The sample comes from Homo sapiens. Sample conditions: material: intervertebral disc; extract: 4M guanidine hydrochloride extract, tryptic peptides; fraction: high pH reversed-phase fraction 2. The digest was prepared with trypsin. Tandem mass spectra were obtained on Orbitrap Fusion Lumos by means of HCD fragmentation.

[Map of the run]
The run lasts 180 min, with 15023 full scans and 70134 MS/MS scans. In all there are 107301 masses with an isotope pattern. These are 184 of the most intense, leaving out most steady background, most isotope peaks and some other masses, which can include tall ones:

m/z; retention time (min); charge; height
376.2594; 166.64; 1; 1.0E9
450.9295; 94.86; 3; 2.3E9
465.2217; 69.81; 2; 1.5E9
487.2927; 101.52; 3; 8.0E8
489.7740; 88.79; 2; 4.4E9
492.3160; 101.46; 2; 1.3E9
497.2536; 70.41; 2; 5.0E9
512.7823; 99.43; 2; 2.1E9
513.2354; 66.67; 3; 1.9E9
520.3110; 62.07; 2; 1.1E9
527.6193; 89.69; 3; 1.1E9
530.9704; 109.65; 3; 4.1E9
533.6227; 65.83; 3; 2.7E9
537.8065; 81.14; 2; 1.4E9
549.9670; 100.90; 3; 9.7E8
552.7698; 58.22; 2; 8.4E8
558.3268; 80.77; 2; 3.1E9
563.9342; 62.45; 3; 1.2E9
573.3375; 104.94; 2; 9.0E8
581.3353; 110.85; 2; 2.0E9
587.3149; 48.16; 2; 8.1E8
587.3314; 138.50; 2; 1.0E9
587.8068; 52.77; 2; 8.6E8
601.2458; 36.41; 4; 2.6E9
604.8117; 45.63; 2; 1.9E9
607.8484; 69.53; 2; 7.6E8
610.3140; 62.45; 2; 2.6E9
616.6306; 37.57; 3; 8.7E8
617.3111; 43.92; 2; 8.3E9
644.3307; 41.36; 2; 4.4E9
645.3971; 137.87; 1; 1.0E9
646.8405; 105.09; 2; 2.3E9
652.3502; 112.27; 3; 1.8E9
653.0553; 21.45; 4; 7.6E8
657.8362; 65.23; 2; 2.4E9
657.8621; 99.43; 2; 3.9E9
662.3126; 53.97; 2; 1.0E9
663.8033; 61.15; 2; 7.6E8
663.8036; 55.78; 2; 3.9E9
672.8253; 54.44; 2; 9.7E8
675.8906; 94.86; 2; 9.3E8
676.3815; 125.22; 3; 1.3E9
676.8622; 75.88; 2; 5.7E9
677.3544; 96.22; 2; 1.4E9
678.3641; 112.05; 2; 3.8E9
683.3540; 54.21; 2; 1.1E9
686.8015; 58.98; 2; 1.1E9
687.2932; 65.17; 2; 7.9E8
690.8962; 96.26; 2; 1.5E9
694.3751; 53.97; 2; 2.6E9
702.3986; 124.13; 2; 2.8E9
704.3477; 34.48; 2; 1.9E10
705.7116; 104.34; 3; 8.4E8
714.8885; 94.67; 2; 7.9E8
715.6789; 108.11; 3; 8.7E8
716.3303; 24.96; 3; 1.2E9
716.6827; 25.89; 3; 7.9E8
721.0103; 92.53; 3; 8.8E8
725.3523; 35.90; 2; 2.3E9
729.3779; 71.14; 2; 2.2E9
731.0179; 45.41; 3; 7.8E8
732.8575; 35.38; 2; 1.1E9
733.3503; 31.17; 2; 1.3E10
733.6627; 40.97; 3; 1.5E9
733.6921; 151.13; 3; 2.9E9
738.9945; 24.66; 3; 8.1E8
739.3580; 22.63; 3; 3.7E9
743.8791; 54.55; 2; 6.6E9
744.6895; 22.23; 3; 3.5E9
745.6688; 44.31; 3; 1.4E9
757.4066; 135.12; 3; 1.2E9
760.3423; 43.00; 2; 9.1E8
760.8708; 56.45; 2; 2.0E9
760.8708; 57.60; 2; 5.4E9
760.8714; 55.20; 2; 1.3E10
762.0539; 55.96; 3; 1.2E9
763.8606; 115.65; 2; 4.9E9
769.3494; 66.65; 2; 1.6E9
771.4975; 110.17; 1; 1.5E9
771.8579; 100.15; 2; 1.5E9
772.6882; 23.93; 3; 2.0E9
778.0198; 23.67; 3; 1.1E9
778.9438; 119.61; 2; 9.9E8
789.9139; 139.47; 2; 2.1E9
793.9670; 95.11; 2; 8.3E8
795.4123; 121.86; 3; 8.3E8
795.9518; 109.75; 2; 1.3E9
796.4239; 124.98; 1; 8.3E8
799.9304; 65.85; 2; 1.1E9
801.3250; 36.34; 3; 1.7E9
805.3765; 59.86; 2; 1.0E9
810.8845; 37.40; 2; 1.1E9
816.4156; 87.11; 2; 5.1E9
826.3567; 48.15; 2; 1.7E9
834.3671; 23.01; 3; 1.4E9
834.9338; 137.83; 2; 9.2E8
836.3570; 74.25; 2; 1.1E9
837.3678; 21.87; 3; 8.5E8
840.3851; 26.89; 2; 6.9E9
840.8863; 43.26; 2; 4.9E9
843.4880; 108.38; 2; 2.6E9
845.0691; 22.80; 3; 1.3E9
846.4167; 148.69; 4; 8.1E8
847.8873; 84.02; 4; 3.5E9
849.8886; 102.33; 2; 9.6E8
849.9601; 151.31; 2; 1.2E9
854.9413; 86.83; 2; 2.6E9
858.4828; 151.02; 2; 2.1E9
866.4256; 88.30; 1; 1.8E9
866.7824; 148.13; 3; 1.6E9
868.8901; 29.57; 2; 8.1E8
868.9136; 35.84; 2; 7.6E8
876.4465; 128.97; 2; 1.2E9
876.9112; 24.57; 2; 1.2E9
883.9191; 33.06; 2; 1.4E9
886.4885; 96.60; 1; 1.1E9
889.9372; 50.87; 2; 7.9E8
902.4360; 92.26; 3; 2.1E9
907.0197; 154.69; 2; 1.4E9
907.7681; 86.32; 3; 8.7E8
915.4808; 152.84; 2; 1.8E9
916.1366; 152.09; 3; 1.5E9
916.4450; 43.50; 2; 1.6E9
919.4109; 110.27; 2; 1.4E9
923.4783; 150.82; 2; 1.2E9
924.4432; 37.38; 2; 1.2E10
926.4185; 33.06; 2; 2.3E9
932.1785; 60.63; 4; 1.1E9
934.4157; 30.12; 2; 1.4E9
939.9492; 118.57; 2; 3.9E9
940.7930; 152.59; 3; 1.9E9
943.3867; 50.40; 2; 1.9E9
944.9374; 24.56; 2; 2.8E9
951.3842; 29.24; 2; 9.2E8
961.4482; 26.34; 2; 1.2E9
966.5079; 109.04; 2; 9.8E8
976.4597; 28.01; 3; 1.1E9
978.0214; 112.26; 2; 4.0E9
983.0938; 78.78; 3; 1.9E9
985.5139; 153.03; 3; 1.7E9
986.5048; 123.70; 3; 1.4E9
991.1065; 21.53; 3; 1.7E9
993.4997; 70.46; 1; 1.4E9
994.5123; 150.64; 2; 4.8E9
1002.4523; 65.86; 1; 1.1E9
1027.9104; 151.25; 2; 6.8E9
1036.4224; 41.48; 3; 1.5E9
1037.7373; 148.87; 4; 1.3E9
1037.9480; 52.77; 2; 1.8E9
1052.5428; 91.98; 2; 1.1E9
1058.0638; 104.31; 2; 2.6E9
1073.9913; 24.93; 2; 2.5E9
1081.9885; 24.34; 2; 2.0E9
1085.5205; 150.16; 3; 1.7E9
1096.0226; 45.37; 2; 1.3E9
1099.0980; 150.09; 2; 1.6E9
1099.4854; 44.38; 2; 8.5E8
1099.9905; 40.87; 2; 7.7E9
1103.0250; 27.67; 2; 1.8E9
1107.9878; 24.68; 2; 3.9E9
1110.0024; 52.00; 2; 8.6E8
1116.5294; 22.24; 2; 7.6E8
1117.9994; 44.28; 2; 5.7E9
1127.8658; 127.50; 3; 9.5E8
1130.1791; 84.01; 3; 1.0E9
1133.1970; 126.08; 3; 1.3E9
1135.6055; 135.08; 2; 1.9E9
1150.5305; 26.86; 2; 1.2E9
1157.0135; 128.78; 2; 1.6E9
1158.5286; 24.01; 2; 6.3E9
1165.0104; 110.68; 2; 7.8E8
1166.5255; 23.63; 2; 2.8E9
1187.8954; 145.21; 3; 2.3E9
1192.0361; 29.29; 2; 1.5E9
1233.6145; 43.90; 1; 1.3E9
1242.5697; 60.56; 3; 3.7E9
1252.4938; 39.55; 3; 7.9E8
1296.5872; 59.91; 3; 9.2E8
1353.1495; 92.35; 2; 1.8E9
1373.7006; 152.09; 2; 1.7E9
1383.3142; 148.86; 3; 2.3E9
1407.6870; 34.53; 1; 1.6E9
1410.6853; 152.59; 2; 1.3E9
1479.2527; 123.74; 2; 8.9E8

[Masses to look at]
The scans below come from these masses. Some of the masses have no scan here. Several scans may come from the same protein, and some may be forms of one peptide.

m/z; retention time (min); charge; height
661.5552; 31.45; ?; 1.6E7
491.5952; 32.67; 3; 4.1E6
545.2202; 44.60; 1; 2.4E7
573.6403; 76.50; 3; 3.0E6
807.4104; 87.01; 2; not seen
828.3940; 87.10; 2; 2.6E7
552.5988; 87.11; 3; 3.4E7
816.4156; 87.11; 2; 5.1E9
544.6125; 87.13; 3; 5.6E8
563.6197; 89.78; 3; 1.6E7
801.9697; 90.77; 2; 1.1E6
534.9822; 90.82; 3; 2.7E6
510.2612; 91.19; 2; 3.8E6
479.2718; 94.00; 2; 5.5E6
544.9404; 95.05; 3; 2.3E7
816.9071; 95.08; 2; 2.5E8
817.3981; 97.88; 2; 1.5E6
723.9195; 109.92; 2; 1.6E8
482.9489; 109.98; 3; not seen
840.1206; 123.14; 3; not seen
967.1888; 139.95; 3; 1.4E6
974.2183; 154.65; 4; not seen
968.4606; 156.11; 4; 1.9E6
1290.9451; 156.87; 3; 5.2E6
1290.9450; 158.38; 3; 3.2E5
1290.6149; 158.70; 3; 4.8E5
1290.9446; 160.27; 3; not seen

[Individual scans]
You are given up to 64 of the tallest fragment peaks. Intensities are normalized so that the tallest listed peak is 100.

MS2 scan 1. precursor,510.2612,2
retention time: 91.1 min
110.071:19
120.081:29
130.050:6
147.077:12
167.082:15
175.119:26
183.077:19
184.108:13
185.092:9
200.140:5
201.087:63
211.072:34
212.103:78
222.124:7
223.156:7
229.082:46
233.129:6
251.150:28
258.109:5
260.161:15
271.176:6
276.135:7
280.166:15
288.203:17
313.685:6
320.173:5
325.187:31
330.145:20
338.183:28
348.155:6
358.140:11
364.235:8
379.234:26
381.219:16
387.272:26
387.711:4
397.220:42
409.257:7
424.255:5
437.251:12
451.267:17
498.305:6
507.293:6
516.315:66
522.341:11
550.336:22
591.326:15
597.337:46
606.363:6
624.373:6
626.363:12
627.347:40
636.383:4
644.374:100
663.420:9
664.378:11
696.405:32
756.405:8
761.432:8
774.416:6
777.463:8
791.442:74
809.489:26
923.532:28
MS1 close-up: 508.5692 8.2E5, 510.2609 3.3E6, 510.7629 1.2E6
Annotated peaks: y1 at 175.119, y2 at 288.203, y3 at 387.272, y4 at 516.315, y5 at 644.374, y6 at 791.442, b2 at 229.082, y2-NH3 at 271.176, y4-H2O at 498.305, y5-H2O at 626.363, y5-NH3 at 627.347, y5-H2O++ at 313.685, y6-NH3 at 774.416, y6-NH3++ at 387.711, b2-H2O at 211.072, b3-H2O at 358.140, a2 at 201.087, a3 at 348.155, internal QE at 258.109, internal FQ at 276.135, imm F at 120.081
Candidates, best first:
1. [Delta:H(2)C(2)]-DSFQEVLR (confidence 85%)

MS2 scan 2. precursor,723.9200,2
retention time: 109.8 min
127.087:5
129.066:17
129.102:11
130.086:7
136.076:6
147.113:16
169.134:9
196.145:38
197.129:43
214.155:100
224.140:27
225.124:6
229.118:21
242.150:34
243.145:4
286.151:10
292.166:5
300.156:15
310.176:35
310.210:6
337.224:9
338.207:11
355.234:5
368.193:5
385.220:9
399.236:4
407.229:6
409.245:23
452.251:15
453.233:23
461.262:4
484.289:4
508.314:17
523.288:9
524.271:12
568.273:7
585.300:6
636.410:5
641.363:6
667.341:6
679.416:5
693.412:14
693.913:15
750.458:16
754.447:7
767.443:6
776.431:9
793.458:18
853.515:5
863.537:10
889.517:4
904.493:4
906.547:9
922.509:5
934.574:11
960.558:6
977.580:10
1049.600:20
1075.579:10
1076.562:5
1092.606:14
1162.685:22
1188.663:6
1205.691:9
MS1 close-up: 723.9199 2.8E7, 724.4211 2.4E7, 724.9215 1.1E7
Annotated peaks: y1 at 147.113, y2 at 310.176, y3 at 409.245, y4 at 508.314, y5 at 679.416, y6 at 793.458, y7 at 906.547, y8 at 977.580, y9 at 1092.606, y10 at 1205.691, b2 at 242.150, b3 at 355.234, y1-H2O at 129.102, y1-NH3 at 130.086, y2-H2O at 292.166, y6-NH3 at 776.431, y7-NH3 at 889.517, y8-NH3 at 960.558, y9-NH3 at 1075.579, y10-NH3 at 1188.663, b2-H2O at 224.140, b2-NH3 at 225.124, b3-H2O at 337.224, b3-NH3 at 338.207, b4-H2O at 452.251, b4-NH3 at 453.233, b5-H2O at 523.288, b5-NH3 at 524.271, b8-NH3 at 922.509, b8-H2O++ at 461.262, a2 at 214.155, internal ID at 229.118, internal NK[Carbamyl] at 286.151, internal IDA at 300.156, internal NK[Carbamyl]V at 385.220, internal INK[Carbamyl] at 399.236, internal NK[Carbamyl]VV at 484.289, imm Y at 136.076
Candidates, best first:
1. QIIDAINK[Carbamyl]VVYK (confidence 90%)

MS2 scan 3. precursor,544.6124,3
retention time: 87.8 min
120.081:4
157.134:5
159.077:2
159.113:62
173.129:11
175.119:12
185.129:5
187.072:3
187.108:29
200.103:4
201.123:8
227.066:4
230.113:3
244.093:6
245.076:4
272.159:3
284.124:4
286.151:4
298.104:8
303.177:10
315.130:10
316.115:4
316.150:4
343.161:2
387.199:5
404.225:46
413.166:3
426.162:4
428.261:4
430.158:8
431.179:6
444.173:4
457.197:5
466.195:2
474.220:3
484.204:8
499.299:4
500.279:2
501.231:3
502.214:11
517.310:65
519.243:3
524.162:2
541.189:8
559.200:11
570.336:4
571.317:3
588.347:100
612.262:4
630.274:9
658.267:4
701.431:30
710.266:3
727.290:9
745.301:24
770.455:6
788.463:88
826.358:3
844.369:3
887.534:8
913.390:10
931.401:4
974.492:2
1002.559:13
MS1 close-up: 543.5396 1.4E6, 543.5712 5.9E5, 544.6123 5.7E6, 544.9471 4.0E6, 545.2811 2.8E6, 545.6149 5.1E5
Annotated peaks: y1 at 175.119, y2 at 303.177, y3 at 404.225, y4 at 517.310, y5 at 588.347, y6 at 701.431, y7 at 788.463, y8 at 887.534, y9 at 1002.559, b2 at 187.108, b3 at 316.150, b4 at 431.179, b5 at 502.214, b6 at 630.274, b7 at 745.301, b8 at 844.369, b9 at 931.401, y2-NH3 at 286.151, y3-NH3 at 387.199, y4-H2O at 499.299, y4-NH3 at 500.279, y5-H2O at 570.336, y5-NH3 at 571.317, y7-H2O at 770.455, b4-H2O at 413.166, b5-H2O at 484.204, b6-H2O at 612.262, b7-H2O at 727.290, b8-H2O at 826.358, b9-H2O at 913.390, a2 at 159.113, a5 at 474.220, internal LA-CO at 157.134, internal DA-CO at 159.077, internal SL-CO at 173.129, internal LA at 185.129, internal DA at 187.072, internal AQ at 200.103, internal SL at 201.123, internal ED-H2O at 227.066, internal TQ at 230.113, internal QD at 244.093, internal ED at 245.076, internal SLA at 272.159, internal EDA-H2O at 298.104, internal DAQ at 315.130, internal EDA at 316.115, internal QDV at 343.161, internal DAQD at 430.158, internal EDAQ at 444.173
Candidates, best first:
1. SVEDAQDVSLALTQR (confidence 99%)

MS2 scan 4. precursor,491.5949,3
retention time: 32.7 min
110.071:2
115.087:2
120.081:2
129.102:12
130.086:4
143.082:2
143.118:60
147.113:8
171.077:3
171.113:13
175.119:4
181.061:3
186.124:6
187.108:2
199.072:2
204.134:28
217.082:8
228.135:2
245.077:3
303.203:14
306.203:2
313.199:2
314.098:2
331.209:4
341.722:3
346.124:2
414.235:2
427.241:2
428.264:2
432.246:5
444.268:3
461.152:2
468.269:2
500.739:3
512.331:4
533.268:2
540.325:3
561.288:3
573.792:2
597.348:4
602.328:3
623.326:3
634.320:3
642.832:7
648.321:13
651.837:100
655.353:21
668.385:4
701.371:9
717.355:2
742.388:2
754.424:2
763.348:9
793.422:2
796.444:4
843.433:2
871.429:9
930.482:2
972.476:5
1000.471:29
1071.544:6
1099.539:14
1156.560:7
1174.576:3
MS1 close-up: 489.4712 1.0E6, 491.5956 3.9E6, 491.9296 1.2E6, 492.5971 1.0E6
Annotated peaks: y1 at 147.113, y2 at 204.134, y3 at 303.203, y4 at 432.246, y5 at 561.288, y6 at 648.321, y7 at 763.348, y10++ at 573.792, y11++ at 623.326, y12++ at 651.837, y13++ at 701.371, b2 at 171.113, b3 at 228.135, b6 at 597.348, y1-H2O at 129.102, y1-NH3 at 130.086, y2-H2O at 186.124, y2-NH3 at 187.108, y4-H2O at 414.235, y12-H2O++ at 642.832, a2 at 143.118, internal SE-H2O at 199.072, internal SE at 217.082, internal GVR at 313.199, internal SEE at 346.124, internal GVRN at 427.241, internal DSEE at 461.152
Candidates, best first:
1. AVGVRNIDSEEVGK (confidence 99%)

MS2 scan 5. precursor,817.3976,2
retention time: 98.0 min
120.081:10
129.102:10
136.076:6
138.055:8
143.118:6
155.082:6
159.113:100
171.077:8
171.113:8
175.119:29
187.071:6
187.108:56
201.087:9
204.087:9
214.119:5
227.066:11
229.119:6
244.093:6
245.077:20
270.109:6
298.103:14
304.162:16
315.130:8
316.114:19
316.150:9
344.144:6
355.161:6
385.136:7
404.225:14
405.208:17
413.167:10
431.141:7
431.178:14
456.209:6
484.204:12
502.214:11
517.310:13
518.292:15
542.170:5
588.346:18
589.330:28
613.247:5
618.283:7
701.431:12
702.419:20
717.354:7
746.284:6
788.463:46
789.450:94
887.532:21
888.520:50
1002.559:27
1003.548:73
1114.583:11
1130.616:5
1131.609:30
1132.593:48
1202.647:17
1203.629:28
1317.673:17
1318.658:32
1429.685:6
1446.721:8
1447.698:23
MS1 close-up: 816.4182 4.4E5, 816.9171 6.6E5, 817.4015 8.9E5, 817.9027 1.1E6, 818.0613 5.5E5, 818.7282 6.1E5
Against scan 3, the neutral mass is about 1.97 Da heavier. Recurring here: scan 3's b2, b3, b4, b5 and y1.
Annotated peaks: y1 at 175.119, y2 at 304.162, y3 at 405.208, y4 at 518.292, y5 at 589.330, y6 at 702.419, y7 at 789.450, y8 at 888.520, y9 at 1003.548, y10 at 1132.593, y11 at 1203.629, y12 at 1318.658, y13 at 1447.698, b2 at 187.108, b3 at 316.150, b4 at 431.178, b5 at 502.214, b7 at 746.284, y10-H2O at 1114.583, y13-H2O at 1429.685, b4-H2O at 413.167, b5-H2O at 484.204, b6-H2O at 613.247, a2 at 159.113, internal DA at 187.071, internal AQ[Deamidated] at 201.087, internal ED-H2O at 227.066, internal VE at 229.119, internal ED at 245.077, internal EDA-H2O at 298.103, internal EDA at 316.114, internal VED at 344.144, internal DAQ[Deamidated]D at 431.141
Candidates, best first:
1. SVEDAQ[Deamidated]DVSLALTQ[Deamidated]R (confidence 99%)

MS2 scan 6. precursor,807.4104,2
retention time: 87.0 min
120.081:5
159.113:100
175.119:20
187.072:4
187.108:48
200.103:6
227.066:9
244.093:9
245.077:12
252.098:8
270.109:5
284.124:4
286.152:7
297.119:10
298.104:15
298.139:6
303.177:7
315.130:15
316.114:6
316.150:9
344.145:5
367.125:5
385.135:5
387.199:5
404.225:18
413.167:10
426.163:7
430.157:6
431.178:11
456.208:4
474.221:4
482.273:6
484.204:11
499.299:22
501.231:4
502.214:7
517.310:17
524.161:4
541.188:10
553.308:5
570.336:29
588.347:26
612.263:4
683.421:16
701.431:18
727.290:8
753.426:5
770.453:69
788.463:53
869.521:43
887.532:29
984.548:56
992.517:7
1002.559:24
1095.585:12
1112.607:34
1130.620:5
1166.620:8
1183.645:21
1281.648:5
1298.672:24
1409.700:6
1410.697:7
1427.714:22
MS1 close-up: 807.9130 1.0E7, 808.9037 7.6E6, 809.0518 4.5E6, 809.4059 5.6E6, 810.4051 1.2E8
Relative to scan 3, this peptide measures about 18.01 Da lighter. The peaks in common include scan 3's b4, b5, y1, y2, y3, y4, y5 and y6. Shifted by that mass: that scan's y7 to 770.453, y8 to 869.521, y9 to 984.548.
Annotated peaks: y1 at 175.119, y2 at 303.177, y3 at 404.225, y4 at 517.310, y5 at 588.347, y6 at 701.431, y7 at 770.453, y8 at 869.521, y9 at 984.548, y10 at 1112.607, y11 at 1183.645, y12 at 1298.672, y13 at 1427.714, b2 at 187.108, b3 at 316.150, b4 at 431.178, b5 at 502.214, y2-NH3 at 286.152, y3-NH3 at 387.199, y4-H2O at 499.299, y5-H2O at 570.336, y6-H2O at 683.421, y7-NH3 at 753.426, y10-NH3 at 1095.585, y11-NH3 at 1166.620, y12-NH3 at 1281.648, y13-H2O at 1409.700, y13-NH3 at 1410.697, b3-H2O at 298.139, b4-H2O at 413.167, b5-H2O at 484.204, b6-H2O at 612.263, b7-H2O at 727.290, a2 at 159.113, a5 at 474.221, internal DA at 187.072, internal AQ at 200.103, internal ED-H2O at 227.066, internal QD at 244.093, internal ED at 245.077, internal DVS[Dehydrated] at 284.124, internal EDA-H2O at 298.104, internal DAQ at 315.130, internal EDA at 316.114, internal VED at 344.145, internal DAQD at 430.157
Candidates, best first:
1. SVEDAQDVS[Dehydrated]LALTQR (confidence 60%)
2. SVEDAQD[Dehydrated]VSLALTQR (confidence 20%)
The peaks do not settle the modification site.

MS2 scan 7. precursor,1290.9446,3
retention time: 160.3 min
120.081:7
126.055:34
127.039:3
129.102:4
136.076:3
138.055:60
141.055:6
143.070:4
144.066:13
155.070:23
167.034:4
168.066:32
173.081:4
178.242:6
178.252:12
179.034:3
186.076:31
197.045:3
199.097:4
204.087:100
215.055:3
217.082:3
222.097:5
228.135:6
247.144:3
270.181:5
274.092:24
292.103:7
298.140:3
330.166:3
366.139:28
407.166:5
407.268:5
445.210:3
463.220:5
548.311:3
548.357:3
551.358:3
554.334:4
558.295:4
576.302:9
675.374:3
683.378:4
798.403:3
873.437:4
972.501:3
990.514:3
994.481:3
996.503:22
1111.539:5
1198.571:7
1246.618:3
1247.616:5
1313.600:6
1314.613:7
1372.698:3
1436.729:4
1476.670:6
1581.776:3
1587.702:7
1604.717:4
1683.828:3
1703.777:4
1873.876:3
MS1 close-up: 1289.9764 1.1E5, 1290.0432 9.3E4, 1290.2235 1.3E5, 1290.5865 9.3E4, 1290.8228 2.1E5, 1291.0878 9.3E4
Annotated peaks: y3 at 407.268, y4 at 554.334, y5 at 683.378, y6 at 798.403, y8 at 996.503, y9 at 1111.539, y10 at 1198.571, y11 at 1313.600, y12 at 1476.670, y13 at 1604.717, y14 at 1703.777, y16 at 1873.876, b2 at 247.144, b4 at 463.220, b5 at 576.302, b6 at 675.374, b9 at 990.514, y1-H2O at 129.102, y13-NH3 at 1587.702, b4-H2O at 445.210, b5-H2O at 558.295, b8-H2O at 873.437, b9-H2O at 972.501, a5 at 548.311, internal VGL at 270.181, internal SEI at 330.166, imm F at 120.081, imm Y at 136.076, y11 isotope at 1314.613
Candidates, best first:
1. FVSEIVDTVYEDGDSIQVGLVQYN[Deamidated]SDPTDEFFLK via the M+1 peak (confidence 90%)

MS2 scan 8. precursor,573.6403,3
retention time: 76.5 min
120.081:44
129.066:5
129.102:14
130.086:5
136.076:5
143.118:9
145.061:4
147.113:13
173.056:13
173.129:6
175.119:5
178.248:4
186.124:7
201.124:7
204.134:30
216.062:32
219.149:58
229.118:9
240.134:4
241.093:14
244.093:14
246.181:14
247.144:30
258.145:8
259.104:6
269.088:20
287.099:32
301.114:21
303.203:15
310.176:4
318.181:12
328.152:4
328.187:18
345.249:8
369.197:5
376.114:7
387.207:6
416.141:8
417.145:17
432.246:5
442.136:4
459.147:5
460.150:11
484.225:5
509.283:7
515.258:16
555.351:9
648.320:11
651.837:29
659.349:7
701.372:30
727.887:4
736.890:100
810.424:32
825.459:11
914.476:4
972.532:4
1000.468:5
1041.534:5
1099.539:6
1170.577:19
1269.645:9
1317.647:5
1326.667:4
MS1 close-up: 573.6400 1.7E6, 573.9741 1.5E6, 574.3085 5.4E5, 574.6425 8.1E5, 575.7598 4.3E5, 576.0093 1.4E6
Compared with scan 4, the neutral mass is about 246.14 Da heavier. The peaks in common include scan 4's y1, y2, y3, y4, y6, y12++ and y13++.
Annotated peaks: y1 at 147.113, y2 at 204.134, y3 at 303.203, y4 at 432.246, y6 at 648.320, y12++ at 651.837, y13++ at 701.372, y14++ at 736.890, y15++ at 810.424, b2 at 247.144, b3 at 318.181, y1-H2O at 129.102, y1-NH3 at 130.086, y2-H2O at 186.124, y14-H2O++ at 727.887, a2 at 219.149, internal ID-CO at 201.124, internal ID at 229.118, imm F at 120.081
Candidates, best first:
1. VFAVGVRNIDSEEVGK (confidence 99%)

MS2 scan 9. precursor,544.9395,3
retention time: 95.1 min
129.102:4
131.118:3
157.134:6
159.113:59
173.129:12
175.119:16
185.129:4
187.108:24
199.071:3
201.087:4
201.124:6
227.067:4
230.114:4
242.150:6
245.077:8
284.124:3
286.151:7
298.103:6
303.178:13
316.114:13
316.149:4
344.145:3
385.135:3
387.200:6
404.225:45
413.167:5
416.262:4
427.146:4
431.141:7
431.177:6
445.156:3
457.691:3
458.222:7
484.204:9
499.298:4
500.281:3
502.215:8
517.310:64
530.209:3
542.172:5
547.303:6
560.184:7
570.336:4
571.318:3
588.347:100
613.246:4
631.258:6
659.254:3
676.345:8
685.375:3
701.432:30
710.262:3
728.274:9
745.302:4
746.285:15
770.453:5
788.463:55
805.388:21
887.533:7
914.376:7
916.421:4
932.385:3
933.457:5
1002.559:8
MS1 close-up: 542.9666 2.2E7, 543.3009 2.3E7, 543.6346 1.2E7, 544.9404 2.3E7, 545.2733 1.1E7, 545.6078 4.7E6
Compared with scan 5, the neutral mass is about 0.98 Da lighter. The peaks in common include scan 5's b2, b3, b4, b5, b7 and y1. Moved by the same mass: that scan's y2 to 303.178, y3 to 404.225, y4 to 517.310, y5 to 588.347, y6 to 701.432.
Annotated peaks: y1 at 175.119, y2 at 303.178, y3 at 404.225, y4 at 517.310, y5 at 588.347, y6 at 701.432, y7 at 788.463, y8 at 887.533, y9 at 1002.559, b2 at 187.108, b3 at 316.149, b4 at 431.177, b5 at 502.215, b6 at 631.258, b7 at 746.285, b9 at 932.385, y2-NH3 at 286.151, y3-NH3 at 387.200, y4-H2O at 499.298, y4-NH3 at 500.281, y5-H2O at 570.336, y5-NH3 at 571.318, y7-H2O at 770.453, b4-H2O at 413.167, b5-H2O at 484.204, b6-H2O at 613.246, b7-H2O at 728.274, b9-H2O at 914.376, a2 at 159.113, internal LA-CO at 157.134, internal SL-CO at 173.129, internal LA at 185.129, internal AQ[Deamidated] at 201.087, internal SL at 201.124, internal ED-H2O at 227.067, internal TQ at 230.114, internal ED at 245.077, internal EDA-H2O at 298.103, internal EDA at 316.114, internal VED at 344.145, internal DAQ[Deamidated]D at 431.141, internal EDAQ[Deamidated] at 445.156
Candidates, best first:
1. SVEDAQ[Deamidated]DVSLALTQR (confidence 99%)

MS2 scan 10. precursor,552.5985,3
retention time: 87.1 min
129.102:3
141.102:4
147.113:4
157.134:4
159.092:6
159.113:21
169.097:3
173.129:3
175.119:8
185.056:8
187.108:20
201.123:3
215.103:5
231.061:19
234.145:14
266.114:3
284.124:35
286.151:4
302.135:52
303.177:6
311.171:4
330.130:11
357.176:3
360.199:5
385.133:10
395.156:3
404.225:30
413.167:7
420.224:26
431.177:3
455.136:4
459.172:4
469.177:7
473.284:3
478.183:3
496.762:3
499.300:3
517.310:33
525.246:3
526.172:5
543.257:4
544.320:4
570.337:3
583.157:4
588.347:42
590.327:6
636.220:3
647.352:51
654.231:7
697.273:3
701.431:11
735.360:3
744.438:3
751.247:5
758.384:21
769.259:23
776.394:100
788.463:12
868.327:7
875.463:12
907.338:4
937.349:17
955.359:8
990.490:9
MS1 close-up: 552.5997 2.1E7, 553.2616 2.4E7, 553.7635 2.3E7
Relative to scan 3, this peptide measures about 23.96 Da heavier. Shared peaks include scan 3's b2, y1, y2, y3, y4, y5, y6 and y7. Shifted by that mass: scan 3's b4 to 455.136, b5 to 526.172, b6 to 654.231, b7 to 769.259, b8 to 868.327.
Annotated peaks: y1 at 175.119, y2 at 303.177, y3 at 404.225, y4 at 517.310, y5 at 588.347, y6 at 701.431, y7 at 788.463, b2 at 187.108, b4 at 455.136, b5 at 526.172, b6 at 654.231, b7 at 769.259, b8 at 868.327, b9 at 955.359, y2-NH3 at 286.151, y4-H2O at 499.300, y5-H2O at 570.337, b2-H2O at 169.097, b6-H2O at 636.220, b7-H2O at 751.247, b9-H2O at 937.349, a2 at 159.113, internal DVS-H2O at 284.124, internal DVS at 302.135
Candidates, best first:
1. SVEDAQDVSLALTQR, carrying an aluminium ion in place of three protons (+23.958 Da) at an undetermined site (confidence 90%)

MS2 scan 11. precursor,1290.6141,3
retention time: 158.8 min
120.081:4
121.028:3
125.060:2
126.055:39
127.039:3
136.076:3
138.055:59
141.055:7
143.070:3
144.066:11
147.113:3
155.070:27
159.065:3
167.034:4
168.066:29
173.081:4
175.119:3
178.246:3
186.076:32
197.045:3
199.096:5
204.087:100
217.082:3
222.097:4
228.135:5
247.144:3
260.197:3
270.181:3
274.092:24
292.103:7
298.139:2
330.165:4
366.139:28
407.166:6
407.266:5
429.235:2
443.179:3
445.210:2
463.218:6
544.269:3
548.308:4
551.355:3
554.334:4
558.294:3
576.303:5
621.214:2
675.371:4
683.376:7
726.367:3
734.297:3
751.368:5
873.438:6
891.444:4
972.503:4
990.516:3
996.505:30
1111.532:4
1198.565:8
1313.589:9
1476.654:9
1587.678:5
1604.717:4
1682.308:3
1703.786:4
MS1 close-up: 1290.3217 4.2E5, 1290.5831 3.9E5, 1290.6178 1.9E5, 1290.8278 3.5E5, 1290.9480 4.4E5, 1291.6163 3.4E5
Annotated peaks: y1 at 147.113, y2 at 260.197, y3 at 407.266, y4 at 554.334, y5 at 683.376, y8 at 996.505, y9 at 1111.532, y10 at 1198.565, y11 at 1313.589, y12 at 1476.654, y13 at 1604.717, y14 at 1703.786, b2 at 247.144, b4 at 463.218, b5 at 576.303, b6 at 675.371, b8 at 891.444, b9 at 990.516, y13-NH3 at 1587.678, b4-H2O at 445.210, b5-H2O at 558.294, b8-H2O at 873.438, b9-H2O at 972.503, a5 at 548.308, internal VGL at 270.181, internal SEI at 330.165, internal VSEI at 429.235, internal PTDE at 443.179, imm F at 120.081, imm Y at 136.076
Candidates, best first:
1. FVSEIVDTVYEDGDSIQVGLVQYN[Deamidated]SDPTDEFFLK (confidence 99%)

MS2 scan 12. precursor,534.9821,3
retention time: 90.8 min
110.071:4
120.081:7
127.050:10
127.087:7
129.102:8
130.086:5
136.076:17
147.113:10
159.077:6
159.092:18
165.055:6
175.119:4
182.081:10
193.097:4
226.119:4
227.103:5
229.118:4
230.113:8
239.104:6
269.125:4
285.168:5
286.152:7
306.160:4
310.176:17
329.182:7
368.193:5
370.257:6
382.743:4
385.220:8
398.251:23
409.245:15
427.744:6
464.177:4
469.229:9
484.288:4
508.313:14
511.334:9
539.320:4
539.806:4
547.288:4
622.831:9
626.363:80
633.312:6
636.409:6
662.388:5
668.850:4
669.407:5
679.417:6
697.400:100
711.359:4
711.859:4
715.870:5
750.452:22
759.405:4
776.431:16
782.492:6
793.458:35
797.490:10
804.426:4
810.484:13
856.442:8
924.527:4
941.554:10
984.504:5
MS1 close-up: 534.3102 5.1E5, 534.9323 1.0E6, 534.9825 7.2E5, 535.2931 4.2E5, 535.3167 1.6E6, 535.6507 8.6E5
Relative to scan 2, this peptide measures about 156.10 Da heavier. The peaks in common include that scan's y1, y2, y3, y4, y5 and y6. Moved by the same mass: that scan's b2 to 398.251 (b3 here), b3 to 511.334 (b4 here).
Annotated peaks: y1 at 147.113, y2 at 310.176, y3 at 409.245, y4 at 508.313, y5 at 679.417, y6 at 793.458, b2 at 285.168, b3 at 398.251, b4 at 511.334, b5 at 626.363, b6 at 697.400, b7 at 810.484, b8 at 924.527, y1-H2O at 129.102, y1-NH3 at 130.086, y5-NH3 at 662.388, y6-NH3 at 776.431, b9-NH3++ at 539.806, a3 at 370.257, a6 at 669.407, a7 at 782.492, internal ID at 229.118, internal NK[Carbamyl] at 286.152, internal NK[Carbamyl]V at 385.220, internal NK[Carbamyl]VV at 484.288, imm Y at 136.076
Candidates, best first:
1. RQIIDAINK[Carbamyl]VVYK (confidence 90%)

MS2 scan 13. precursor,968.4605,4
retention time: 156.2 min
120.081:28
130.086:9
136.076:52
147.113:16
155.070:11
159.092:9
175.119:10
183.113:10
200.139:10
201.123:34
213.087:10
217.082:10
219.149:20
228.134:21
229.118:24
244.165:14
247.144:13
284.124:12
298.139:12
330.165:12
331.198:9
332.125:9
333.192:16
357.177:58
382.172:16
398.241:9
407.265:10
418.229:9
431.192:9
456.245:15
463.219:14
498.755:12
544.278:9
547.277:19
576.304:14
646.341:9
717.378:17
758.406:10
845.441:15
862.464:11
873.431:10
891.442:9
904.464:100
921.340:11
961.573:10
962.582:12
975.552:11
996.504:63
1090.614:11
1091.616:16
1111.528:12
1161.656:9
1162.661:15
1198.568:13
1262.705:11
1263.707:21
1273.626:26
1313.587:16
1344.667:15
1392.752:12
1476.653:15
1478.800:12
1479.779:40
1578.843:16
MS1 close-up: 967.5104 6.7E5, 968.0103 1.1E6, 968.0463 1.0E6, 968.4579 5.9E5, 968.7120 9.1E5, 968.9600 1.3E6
Annotated peaks: y1 at 147.113, y3 at 407.265, y8 at 996.504, y8++ at 498.755, y9 at 1111.528, y10 at 1198.568, y11 at 1313.587, y12 at 1476.653, b2 at 247.144, b4 at 463.219, b5 at 576.304, b8 at 891.442, y1-NH3 at 130.086, b8-H2O at 873.431, a2 at 219.149, internal SEI at 330.165, internal IQVG at 398.241, imm F at 120.081, imm Y at 136.076
Candidates, best first:
1. FVSEIVDTVYEDGDSIQVGLVQYN[Deamidated]SDPTDEFFLK via the M+1 peak (confidence 90%)

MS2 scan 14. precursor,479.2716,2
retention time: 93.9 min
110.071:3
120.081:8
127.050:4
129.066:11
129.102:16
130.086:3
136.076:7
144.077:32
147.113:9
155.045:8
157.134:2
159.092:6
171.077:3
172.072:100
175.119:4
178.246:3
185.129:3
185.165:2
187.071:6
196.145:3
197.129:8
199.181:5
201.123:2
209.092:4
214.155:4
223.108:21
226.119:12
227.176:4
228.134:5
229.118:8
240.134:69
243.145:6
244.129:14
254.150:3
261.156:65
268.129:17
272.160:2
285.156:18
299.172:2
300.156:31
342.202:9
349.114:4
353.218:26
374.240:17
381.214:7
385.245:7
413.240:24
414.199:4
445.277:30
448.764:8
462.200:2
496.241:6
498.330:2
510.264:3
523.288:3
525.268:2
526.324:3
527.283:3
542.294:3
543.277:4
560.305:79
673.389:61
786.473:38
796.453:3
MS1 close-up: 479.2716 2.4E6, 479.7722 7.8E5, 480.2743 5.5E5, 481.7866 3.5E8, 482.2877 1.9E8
Annotated peaks: y1 at 147.113, y2 at 261.156, y3 at 374.240, y4 at 445.277, y5 at 560.305, y6 at 673.389, y7 at 786.473, b1 at 172.072, b2 at 285.156, y1-H2O at 129.102, y1-NH3 at 130.086, y2-H2O at 243.145, y2-NH3 at 244.129, y5-H2O at 542.294, y5-NH3 at 543.277, b2-NH3 at 268.129, b3-NH3 at 381.214, b4-NH3 at 496.241, a1 at 144.077, internal AI-CO at 157.134, internal AI at 185.129, internal DA at 187.071, internal II-CO at 199.181, internal ID-CO at 201.123, internal II at 227.176, internal IN at 228.134, internal ID at 229.118, internal AIN at 299.172, internal IDA at 300.156, internal IID at 342.202, internal IIDA at 413.240, internal DAIN at 414.199
Candidates, best first:
1. [Carbamyl]-QIIDAINK (confidence 80%)

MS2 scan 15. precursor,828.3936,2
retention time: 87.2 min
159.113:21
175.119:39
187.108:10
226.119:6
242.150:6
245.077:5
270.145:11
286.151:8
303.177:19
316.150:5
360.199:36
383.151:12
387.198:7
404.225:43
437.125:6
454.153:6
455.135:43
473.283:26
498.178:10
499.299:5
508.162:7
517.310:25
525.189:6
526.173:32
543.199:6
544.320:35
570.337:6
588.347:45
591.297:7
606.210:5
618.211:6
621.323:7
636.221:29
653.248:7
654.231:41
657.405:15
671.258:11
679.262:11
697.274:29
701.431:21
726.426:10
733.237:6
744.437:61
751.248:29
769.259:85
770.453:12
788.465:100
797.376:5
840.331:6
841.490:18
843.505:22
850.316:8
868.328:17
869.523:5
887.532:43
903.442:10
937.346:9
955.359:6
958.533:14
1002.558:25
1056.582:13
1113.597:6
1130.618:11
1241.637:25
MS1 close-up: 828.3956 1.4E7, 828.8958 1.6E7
The same neutral mass as scan 10, in a different charge state and at about the same time. Recurring here: scan 10's b9, y1, y2, y3, y4, y5, y6 and y7.
Annotated peaks: y1 at 175.119, y2 at 303.177, y3 at 404.225, y4 at 517.310, y5 at 588.347, y6 at 701.431, y7 at 788.465, y8 at 887.532, y9 at 1002.558, y10 at 1130.618, b2 at 187.108, b3 at 316.150, b4 at 455.135, b5 at 526.173, b6 at 654.231, b7 at 769.259, b8 at 868.328, b9 at 955.359, y2-NH3 at 286.151, y3-NH3 at 387.198, y4-H2O at 499.299, y5-H2O at 570.337, y7-H2O at 770.453, y8-H2O at 869.523, y10-NH3 at 1113.597, b4-H2O at 437.125, b5-H2O at 508.162, b6-H2O at 636.221, b7-H2O at 751.248, b8-H2O at 850.316, b9-H2O at 937.346, a2 at 159.113, a5 at 498.178, a8 at 840.331
Candidates, best first:
1. SVEDAQDVSLALTQR, carrying an aluminium ion in place of three protons (+23.958 Da) at an undetermined site (confidence 90%)

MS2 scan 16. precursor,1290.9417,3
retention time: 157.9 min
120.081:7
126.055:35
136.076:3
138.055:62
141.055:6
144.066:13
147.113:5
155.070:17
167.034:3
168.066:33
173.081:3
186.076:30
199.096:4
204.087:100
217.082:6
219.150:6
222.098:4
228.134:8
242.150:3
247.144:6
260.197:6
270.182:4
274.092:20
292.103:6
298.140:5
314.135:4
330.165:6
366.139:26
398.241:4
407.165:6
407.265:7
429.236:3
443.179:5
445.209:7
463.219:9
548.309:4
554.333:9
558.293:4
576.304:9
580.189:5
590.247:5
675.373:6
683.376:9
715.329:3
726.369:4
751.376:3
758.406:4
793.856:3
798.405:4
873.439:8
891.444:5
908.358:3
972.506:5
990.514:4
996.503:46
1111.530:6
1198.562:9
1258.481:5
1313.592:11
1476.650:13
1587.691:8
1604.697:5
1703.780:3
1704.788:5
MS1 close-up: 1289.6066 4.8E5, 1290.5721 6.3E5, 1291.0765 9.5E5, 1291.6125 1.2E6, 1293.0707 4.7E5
Annotated peaks: y1 at 147.113, y2 at 260.197, y3 at 407.265, y4 at 554.333, y5 at 683.376, y6 at 798.405, y8 at 996.503, y9 at 1111.530, y10 at 1198.562, y11 at 1313.592, y12 at 1476.650, y13 at 1604.697, y14 at 1703.780, b2 at 247.144, b4 at 463.219, b5 at 576.304, b6 at 675.373, b8 at 891.444, b9 at 990.514, y13-NH3 at 1587.691, y13-H2O++ at 793.856, b4-H2O at 445.209, b5-H2O at 558.293, b8-H2O at 873.439, b9-H2O at 972.506, a2 at 219.150, a5 at 548.309, internal VGL at 270.182, internal DPT at 314.135, internal SEI at 330.165, internal IQVG at 398.241, internal VSEI at 429.236, internal PTDE at 443.179, internal PTDEF at 590.247, imm F at 120.081, imm Y at 136.076, y14 isotope at 1704.788
Candidates, best first:
1. FVSEIVDTVYEDGDSIQVGLVQYN[Deamidated]SDPTDEFFLK via the M+1 peak (confidence 75%)
2. FVSEIVDTVYEDGDSIQ[Deamidated]VGLVQYN[Deamidated]SDPTDEFFLK (confidence 15%)
Either deamidation, or the instrument picked a heavier isotope.

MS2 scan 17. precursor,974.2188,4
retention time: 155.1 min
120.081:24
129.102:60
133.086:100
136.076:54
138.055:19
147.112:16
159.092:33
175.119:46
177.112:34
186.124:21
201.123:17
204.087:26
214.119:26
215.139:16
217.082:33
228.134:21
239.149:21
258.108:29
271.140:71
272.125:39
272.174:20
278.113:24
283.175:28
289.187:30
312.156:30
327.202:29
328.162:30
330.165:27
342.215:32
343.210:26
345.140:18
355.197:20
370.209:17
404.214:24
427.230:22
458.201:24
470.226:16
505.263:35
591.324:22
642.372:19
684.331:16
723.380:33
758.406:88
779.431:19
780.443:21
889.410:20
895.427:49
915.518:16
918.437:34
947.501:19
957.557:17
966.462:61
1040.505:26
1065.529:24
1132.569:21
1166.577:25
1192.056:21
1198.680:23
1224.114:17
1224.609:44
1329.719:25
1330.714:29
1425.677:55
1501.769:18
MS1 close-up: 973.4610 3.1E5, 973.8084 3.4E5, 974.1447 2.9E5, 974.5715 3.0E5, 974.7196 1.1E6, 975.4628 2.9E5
Annotated peaks: no ion series assigned
Candidates, best first: unassigned

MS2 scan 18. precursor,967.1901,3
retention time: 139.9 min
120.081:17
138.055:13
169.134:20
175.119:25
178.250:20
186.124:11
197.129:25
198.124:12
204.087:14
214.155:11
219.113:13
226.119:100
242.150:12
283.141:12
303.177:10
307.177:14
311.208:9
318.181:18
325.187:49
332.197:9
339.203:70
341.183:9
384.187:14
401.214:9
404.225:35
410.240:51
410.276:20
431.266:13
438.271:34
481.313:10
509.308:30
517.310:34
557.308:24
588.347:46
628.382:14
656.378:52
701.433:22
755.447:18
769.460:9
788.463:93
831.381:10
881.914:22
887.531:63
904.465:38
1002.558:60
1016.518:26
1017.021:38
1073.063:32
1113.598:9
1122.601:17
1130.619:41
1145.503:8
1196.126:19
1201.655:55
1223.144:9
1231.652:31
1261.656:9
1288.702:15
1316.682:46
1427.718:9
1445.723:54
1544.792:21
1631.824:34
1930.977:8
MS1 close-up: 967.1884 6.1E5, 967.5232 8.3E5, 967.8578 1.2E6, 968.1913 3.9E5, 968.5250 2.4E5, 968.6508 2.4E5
Against scan 3, the neutral mass is about 1267.73 Da heavier. Recurring here: scan 3's y2, y3, y4, y5, y6, y7, y8 and y9.
Annotated peaks: y1 at 175.119, y2 at 303.177, y3 at 404.225, y4 at 517.310, y5 at 588.347, y6 at 701.433, y7 at 788.463, y8 at 887.531, y9 at 1002.558, y10 at 1130.619, y11 at 1201.655, y12 at 1316.682, y13 at 1445.723, y14 at 1544.792, y15 at 1631.824, y18 at 1930.977, y19++ at 1016.518, y20++ at 1073.063, y21++ at 1122.601, y22++ at 1196.126, y23++ at 1231.652, b2 at 197.129, b3 at 325.187, b4 at 438.271, b5 at 509.308, b6 at 656.378, b7 at 755.447, y10-NH3 at 1113.598, y13-H2O at 1427.718, y23-NH3++ at 1223.144, b3-H2O at 307.177, a2 at 169.134, a4 at 410.276, a5 at 481.313, a6 at 628.382, internal PQ-CO at 198.124, internal QI-CO at 214.155, internal AF at 219.113, internal PQ at 226.119, internal QI at 242.150, internal AFV at 318.181, internal IAF at 332.197, internal PQI at 339.203, internal TGGK[Carbamidomethyl] at 401.214, internal PQIA at 410.240, internal IAFV at 431.266, internal PQIAF at 557.308, imm F at 120.081, y19++ isotope at 1017.021
Candidates, best first:
1. VPQIAFVITGGK[Carbamidomethyl]SVEDAQDVSLALTQR (confidence 70%)

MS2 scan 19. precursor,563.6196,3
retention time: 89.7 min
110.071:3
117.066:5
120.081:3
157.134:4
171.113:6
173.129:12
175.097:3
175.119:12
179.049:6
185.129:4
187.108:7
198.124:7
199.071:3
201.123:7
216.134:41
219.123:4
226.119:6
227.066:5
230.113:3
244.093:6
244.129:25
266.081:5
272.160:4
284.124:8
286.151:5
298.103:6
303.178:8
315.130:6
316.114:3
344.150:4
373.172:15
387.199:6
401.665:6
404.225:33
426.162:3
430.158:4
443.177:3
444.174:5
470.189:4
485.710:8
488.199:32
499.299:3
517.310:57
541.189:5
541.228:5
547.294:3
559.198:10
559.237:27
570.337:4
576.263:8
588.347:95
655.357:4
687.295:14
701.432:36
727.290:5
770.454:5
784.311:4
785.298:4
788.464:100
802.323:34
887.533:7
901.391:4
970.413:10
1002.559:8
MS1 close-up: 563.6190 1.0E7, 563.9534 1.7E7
Relative to scan 3, this peptide measures about 57.02 Da heavier. The peaks in common include scan 3's y2, y3, y4, y5, y6, y7, y8 and y9. Shifted by that mass: that scan's b2 to 244.129, b3 to 373.172, b4 to 488.199, b5 to 559.237, b6 to 687.295.
Annotated peaks: y1 at 175.119, y2 at 303.178, y3 at 404.225, y4 at 517.310, y5 at 588.347, y6 at 701.432, y7 at 788.464, y8 at 887.533, y9 at 1002.559, b2 at 244.129, b3 at 373.172, b4 at 488.199, b5 at 559.237, b6 at 687.295, b7 at 802.323, b8 at 901.391, y2-NH3 at 286.151, y3-NH3 at 387.199, y4-H2O at 499.299, y5-H2O at 570.337, y7-H2O at 770.454, b2-H2O at 226.119, b4-H2O at 470.189, b5-H2O at 541.228, b7-H2O at 784.311, b7-NH3 at 785.298, b9-H2O at 970.413, a1 at 117.066, a2 at 216.134, internal LA-CO at 157.134, internal SL-CO at 173.129, internal LA at 185.129, internal VS at 187.108, internal SL at 201.123, internal TQ at 230.113, internal QD at 244.093, internal SLA at 272.160, internal EDA-H2O at 298.103, internal DAQ at 315.130, internal EDA at 316.114, internal DAQD at 430.158, internal EDAQ at 444.174
Candidates, best first:
1. [Carbamidomethyl]-SVEDAQDVSLALTQR (confidence 70%)

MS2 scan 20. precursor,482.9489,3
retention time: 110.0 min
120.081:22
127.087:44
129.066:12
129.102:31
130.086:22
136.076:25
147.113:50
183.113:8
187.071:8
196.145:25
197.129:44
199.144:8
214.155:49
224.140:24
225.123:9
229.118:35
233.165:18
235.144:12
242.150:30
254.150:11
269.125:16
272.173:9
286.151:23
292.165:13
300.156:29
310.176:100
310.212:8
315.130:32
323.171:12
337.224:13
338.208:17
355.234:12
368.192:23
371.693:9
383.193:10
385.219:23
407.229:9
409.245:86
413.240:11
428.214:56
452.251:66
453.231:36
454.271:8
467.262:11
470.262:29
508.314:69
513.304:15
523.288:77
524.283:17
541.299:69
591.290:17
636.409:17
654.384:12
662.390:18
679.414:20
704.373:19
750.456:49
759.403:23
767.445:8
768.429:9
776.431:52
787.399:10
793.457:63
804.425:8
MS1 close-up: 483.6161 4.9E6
The same neutral mass as scan 2, in a different charge state and at about the same time. Shared peaks include scan 2's b2, b3, y1, y2, y3, y4, y5 and y6.
Annotated peaks: y1 at 147.113, y2 at 310.176, y3 at 409.245, y4 at 508.314, y5 at 679.414, y6 at 793.457, b2 at 242.150, b3 at 355.234, b4 at 470.262, b5 at 541.299, b6 at 654.384, b7 at 768.429, y1-H2O at 129.102, y1-NH3 at 130.086, y2-H2O at 292.165, y5-NH3 at 662.390, y6-NH3 at 776.431, b2-H2O at 224.140, b2-NH3 at 225.123, b3-H2O at 337.224, b3-NH3 at 338.208, b4-H2O at 452.251, b4-NH3 at 453.231, b5-H2O at 523.288, a2 at 214.155, a5 at 513.304, internal DA at 187.071, internal VV at 199.144, internal ID at 229.118, internal NK[Carbamyl] at 286.151, internal IDA at 300.156, internal NK[Carbamyl]V at 385.219, internal IIDA at 413.240, imm Y at 136.076
Candidates, best first:
1. QIIDAINK[Carbamyl]VVYK (confidence 90%)

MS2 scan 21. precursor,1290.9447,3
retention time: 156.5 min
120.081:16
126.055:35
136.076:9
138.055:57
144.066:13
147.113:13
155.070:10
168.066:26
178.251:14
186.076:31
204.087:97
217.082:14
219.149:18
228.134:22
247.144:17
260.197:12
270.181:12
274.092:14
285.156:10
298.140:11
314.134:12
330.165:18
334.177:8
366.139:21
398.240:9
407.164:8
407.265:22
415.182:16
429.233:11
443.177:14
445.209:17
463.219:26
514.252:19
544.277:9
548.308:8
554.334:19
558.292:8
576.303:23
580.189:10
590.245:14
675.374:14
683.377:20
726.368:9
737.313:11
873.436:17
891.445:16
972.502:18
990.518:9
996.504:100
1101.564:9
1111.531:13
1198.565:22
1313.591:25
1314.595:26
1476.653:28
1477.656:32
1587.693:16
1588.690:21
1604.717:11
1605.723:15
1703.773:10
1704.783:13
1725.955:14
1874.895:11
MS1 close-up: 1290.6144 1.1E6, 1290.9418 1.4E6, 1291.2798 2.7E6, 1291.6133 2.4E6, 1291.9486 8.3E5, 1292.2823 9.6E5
Annotated peaks: y1 at 147.113, y2 at 260.197, y3 at 407.265, y4 at 554.334, y5 at 683.377, y8 at 996.504, y9 at 1111.531, y10 at 1198.565, y11 at 1313.591, y12 at 1476.653, y13 at 1604.717, y14 at 1703.773, b2 at 247.144, b3 at 334.177, b4 at 463.219, b5 at 576.303, b6 at 675.374, b8 at 891.445, b9 at 990.518, y13-NH3 at 1587.693, b4-H2O at 445.209, b5-H2O at 558.292, b8-H2O at 873.436, b9-H2O at 972.502, a2 at 219.149, a5 at 548.308, internal SE at 217.082, internal QV at 228.134, internal VGL at 270.181, internal QVG at 285.156, internal DPT at 314.134, internal SEI at 330.165, internal IQVG at 398.240, internal VSEI at 429.233, internal PTDE at 443.177, internal PTDEF at 590.245, internal PTDEFF at 737.313, imm F at 120.081, imm Y at 136.076, y11 isotope at 1314.595, y12 isotope at 1477.656, y13-NH3 isotope at 1588.690, y13 isotope at 1605.723, y14 isotope at 1704.783
Candidates, best first:
1. FVSEIVDTVYEDGDSIQVGLVQYN[Deamidated]SDPTDEFFLK via the M+1 peak (confidence 90%)

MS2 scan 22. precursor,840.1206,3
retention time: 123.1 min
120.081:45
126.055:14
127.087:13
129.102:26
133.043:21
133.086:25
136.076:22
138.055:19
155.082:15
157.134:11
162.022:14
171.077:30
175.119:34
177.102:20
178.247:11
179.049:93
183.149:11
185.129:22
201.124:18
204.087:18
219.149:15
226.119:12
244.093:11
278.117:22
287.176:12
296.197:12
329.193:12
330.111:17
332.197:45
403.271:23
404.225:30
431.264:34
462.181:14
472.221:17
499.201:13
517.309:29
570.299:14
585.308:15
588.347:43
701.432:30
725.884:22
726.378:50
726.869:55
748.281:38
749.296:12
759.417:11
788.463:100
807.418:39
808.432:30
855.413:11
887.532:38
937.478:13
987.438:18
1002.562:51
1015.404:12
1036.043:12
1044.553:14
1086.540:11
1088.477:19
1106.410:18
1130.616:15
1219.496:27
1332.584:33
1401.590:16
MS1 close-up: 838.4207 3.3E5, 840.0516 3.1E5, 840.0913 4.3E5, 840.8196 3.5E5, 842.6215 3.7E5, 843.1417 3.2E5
Relative to scan 3, this peptide measures about 886.52 Da heavier. The peaks in common include that scan's y1, y3, y4, y5, y6, y7 and y9.
Annotated peaks: y1 at 175.119, y3 at 404.225, y4 at 517.309, y5 at 588.347, y6 at 701.432, y7 at 788.463, y9 at 1002.562, y10 at 1130.616, y18++ at 937.478, y20++ at 1044.553, b2 at 185.129, b3 at 332.197, b4 at 431.264, b9 at 887.532, y20-NH3++ at 1036.043, b16-H2O++ at 807.418, a2 at 157.134, a4 at 403.271, imm F at 120.081
Candidates, best first:
1. IAFVITGGKSVEDAQDVSLALTQR (confidence 99%)

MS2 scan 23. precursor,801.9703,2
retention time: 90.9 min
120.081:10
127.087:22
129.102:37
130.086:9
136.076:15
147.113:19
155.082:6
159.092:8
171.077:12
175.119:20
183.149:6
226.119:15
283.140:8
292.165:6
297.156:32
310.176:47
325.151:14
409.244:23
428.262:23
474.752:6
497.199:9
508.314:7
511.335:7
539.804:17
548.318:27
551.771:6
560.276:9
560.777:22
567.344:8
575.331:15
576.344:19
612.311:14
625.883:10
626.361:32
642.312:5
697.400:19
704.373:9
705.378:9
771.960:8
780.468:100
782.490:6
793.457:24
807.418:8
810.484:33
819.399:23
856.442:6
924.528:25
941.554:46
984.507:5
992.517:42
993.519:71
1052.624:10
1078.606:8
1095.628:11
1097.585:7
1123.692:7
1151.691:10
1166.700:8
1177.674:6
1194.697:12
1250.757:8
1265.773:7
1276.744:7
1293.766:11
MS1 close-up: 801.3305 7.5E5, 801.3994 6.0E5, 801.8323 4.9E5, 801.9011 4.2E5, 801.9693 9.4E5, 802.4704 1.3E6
The same neutral mass as scan 12, in a different charge state and at about the same time. Shared peaks include scan 12's b6, b7, b8, y1, y2, y3, y4 and y6.
Annotated peaks: y1 at 147.113, y2 at 310.176, y3 at 409.244, y4 at 508.314, y6 at 793.457, b4 at 511.335, b5 at 626.361, b6 at 697.400, b7 at 810.484, b8 at 924.528, b9 at 1095.628, b9++ at 548.318, b10 at 1194.697, b11 at 1293.766, y1-H2O at 129.102, y1-NH3 at 130.086, y2-H2O at 292.165, b9-NH3 at 1078.606, b9-NH3++ at 539.804, b10-NH3 at 1177.674, b11-NH3 at 1276.744, a7 at 782.490, a10 at 1166.700, a11 at 1265.773, imm Y at 136.076
Candidates, best first:
1. RQIIDAINK[Carbamyl]VVYK (confidence 90%)

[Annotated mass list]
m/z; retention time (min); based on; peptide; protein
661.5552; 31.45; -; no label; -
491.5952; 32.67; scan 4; AVGVRNIDSEEVGK; COL6A3
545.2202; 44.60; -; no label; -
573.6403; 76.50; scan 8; VFAVGVRNIDSEEVGK; COL6A3
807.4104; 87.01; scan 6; SVEDAQDVS[Dehydrated]LALTQR (uncertain); COL6A3, if the peptide is right
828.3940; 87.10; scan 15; SVEDAQDVSLALTQR + an aluminium ion in place of three protons (+23.958 Da) (site open); COL6A3
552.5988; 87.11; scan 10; SVEDAQDVSLALTQR with an aluminium ion in place of three protons (+23.958 Da); the site is not settled; COL6A3
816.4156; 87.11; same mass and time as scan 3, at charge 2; SVEDAQDVSLALTQR; COL6A3
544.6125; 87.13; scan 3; SVEDAQDVSLALTQR; COL6A3
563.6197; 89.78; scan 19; [Carbamidomethyl]-SVEDAQDVSLALTQR (uncertain); COL6A3, if the peptide is right
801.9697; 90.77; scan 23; RQIIDAINK[Carbamyl]VVYK; COL6A3
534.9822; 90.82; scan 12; RQIIDAINK[Carbamyl]VVYK; COL6A3
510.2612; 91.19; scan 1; [Delta:H(2)C(2)]-DSFQEVLR; COL6A3
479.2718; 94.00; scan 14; [Carbamyl]-QIIDAINK (uncertain); COL6A3, if the peptide is right
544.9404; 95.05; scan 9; SVEDAQ[Deamidated]DVSLALTQR; COL6A3
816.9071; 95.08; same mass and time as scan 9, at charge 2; SVEDAQ[Deamidated]DVSLALTQR; COL6A3
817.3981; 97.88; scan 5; SVEDAQ[Deamidated]DVSLALTQ[Deamidated]R; COL6A3
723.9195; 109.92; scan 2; QIIDAINK[Carbamyl]VVYK; COL6A3
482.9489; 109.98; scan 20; QIIDAINK[Carbamyl]VVYK; COL6A3
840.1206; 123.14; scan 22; IAFVITGGKSVEDAQDVSLALTQR; COL6A3
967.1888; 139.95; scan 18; VPQIAFVITGGK[Carbamidomethyl]SVEDAQDVSLALTQR (uncertain); COL6A3, if the peptide is right
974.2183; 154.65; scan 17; no label; -
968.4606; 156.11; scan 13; FVSEIVDTVYEDGDSIQVGLVQYN[Deamidated]SDPTDEFFLK via the M+1 peak; COL6A3
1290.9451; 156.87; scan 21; FVSEIVDTVYEDGDSIQVGLVQYN[Deamidated]SDPTDEFFLK via the M+1 peak; COL6A3
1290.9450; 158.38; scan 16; FVSEIVDTVYEDGDSIQVGLVQYN[Deamidated]SDPTDEFFLK via the M+1 peak (uncertain); COL6A3
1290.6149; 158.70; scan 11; FVSEIVDTVYEDGDSIQVGLVQYN[Deamidated]SDPTDEFFLK; COL6A3
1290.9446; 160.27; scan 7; FVSEIVDTVYEDGDSIQVGLVQYN[Deamidated]SDPTDEFFLK via the M+1 peak; COL6A3

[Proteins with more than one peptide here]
- Scans 1, 2, 3, 4, 5, 7, 8, 9, 10, 11, 12, 13, 15, 16, 20, 21, 22 and 23: 8 peptides of Collagen alpha-3(VI) chain (COL6A3, P12111). These scans cover residues 1653-1694, 1700-1712, 1746-1769 and 1773-1788 of its 3177 residues. Scans 6, 14, 18 and 19 may belong here too.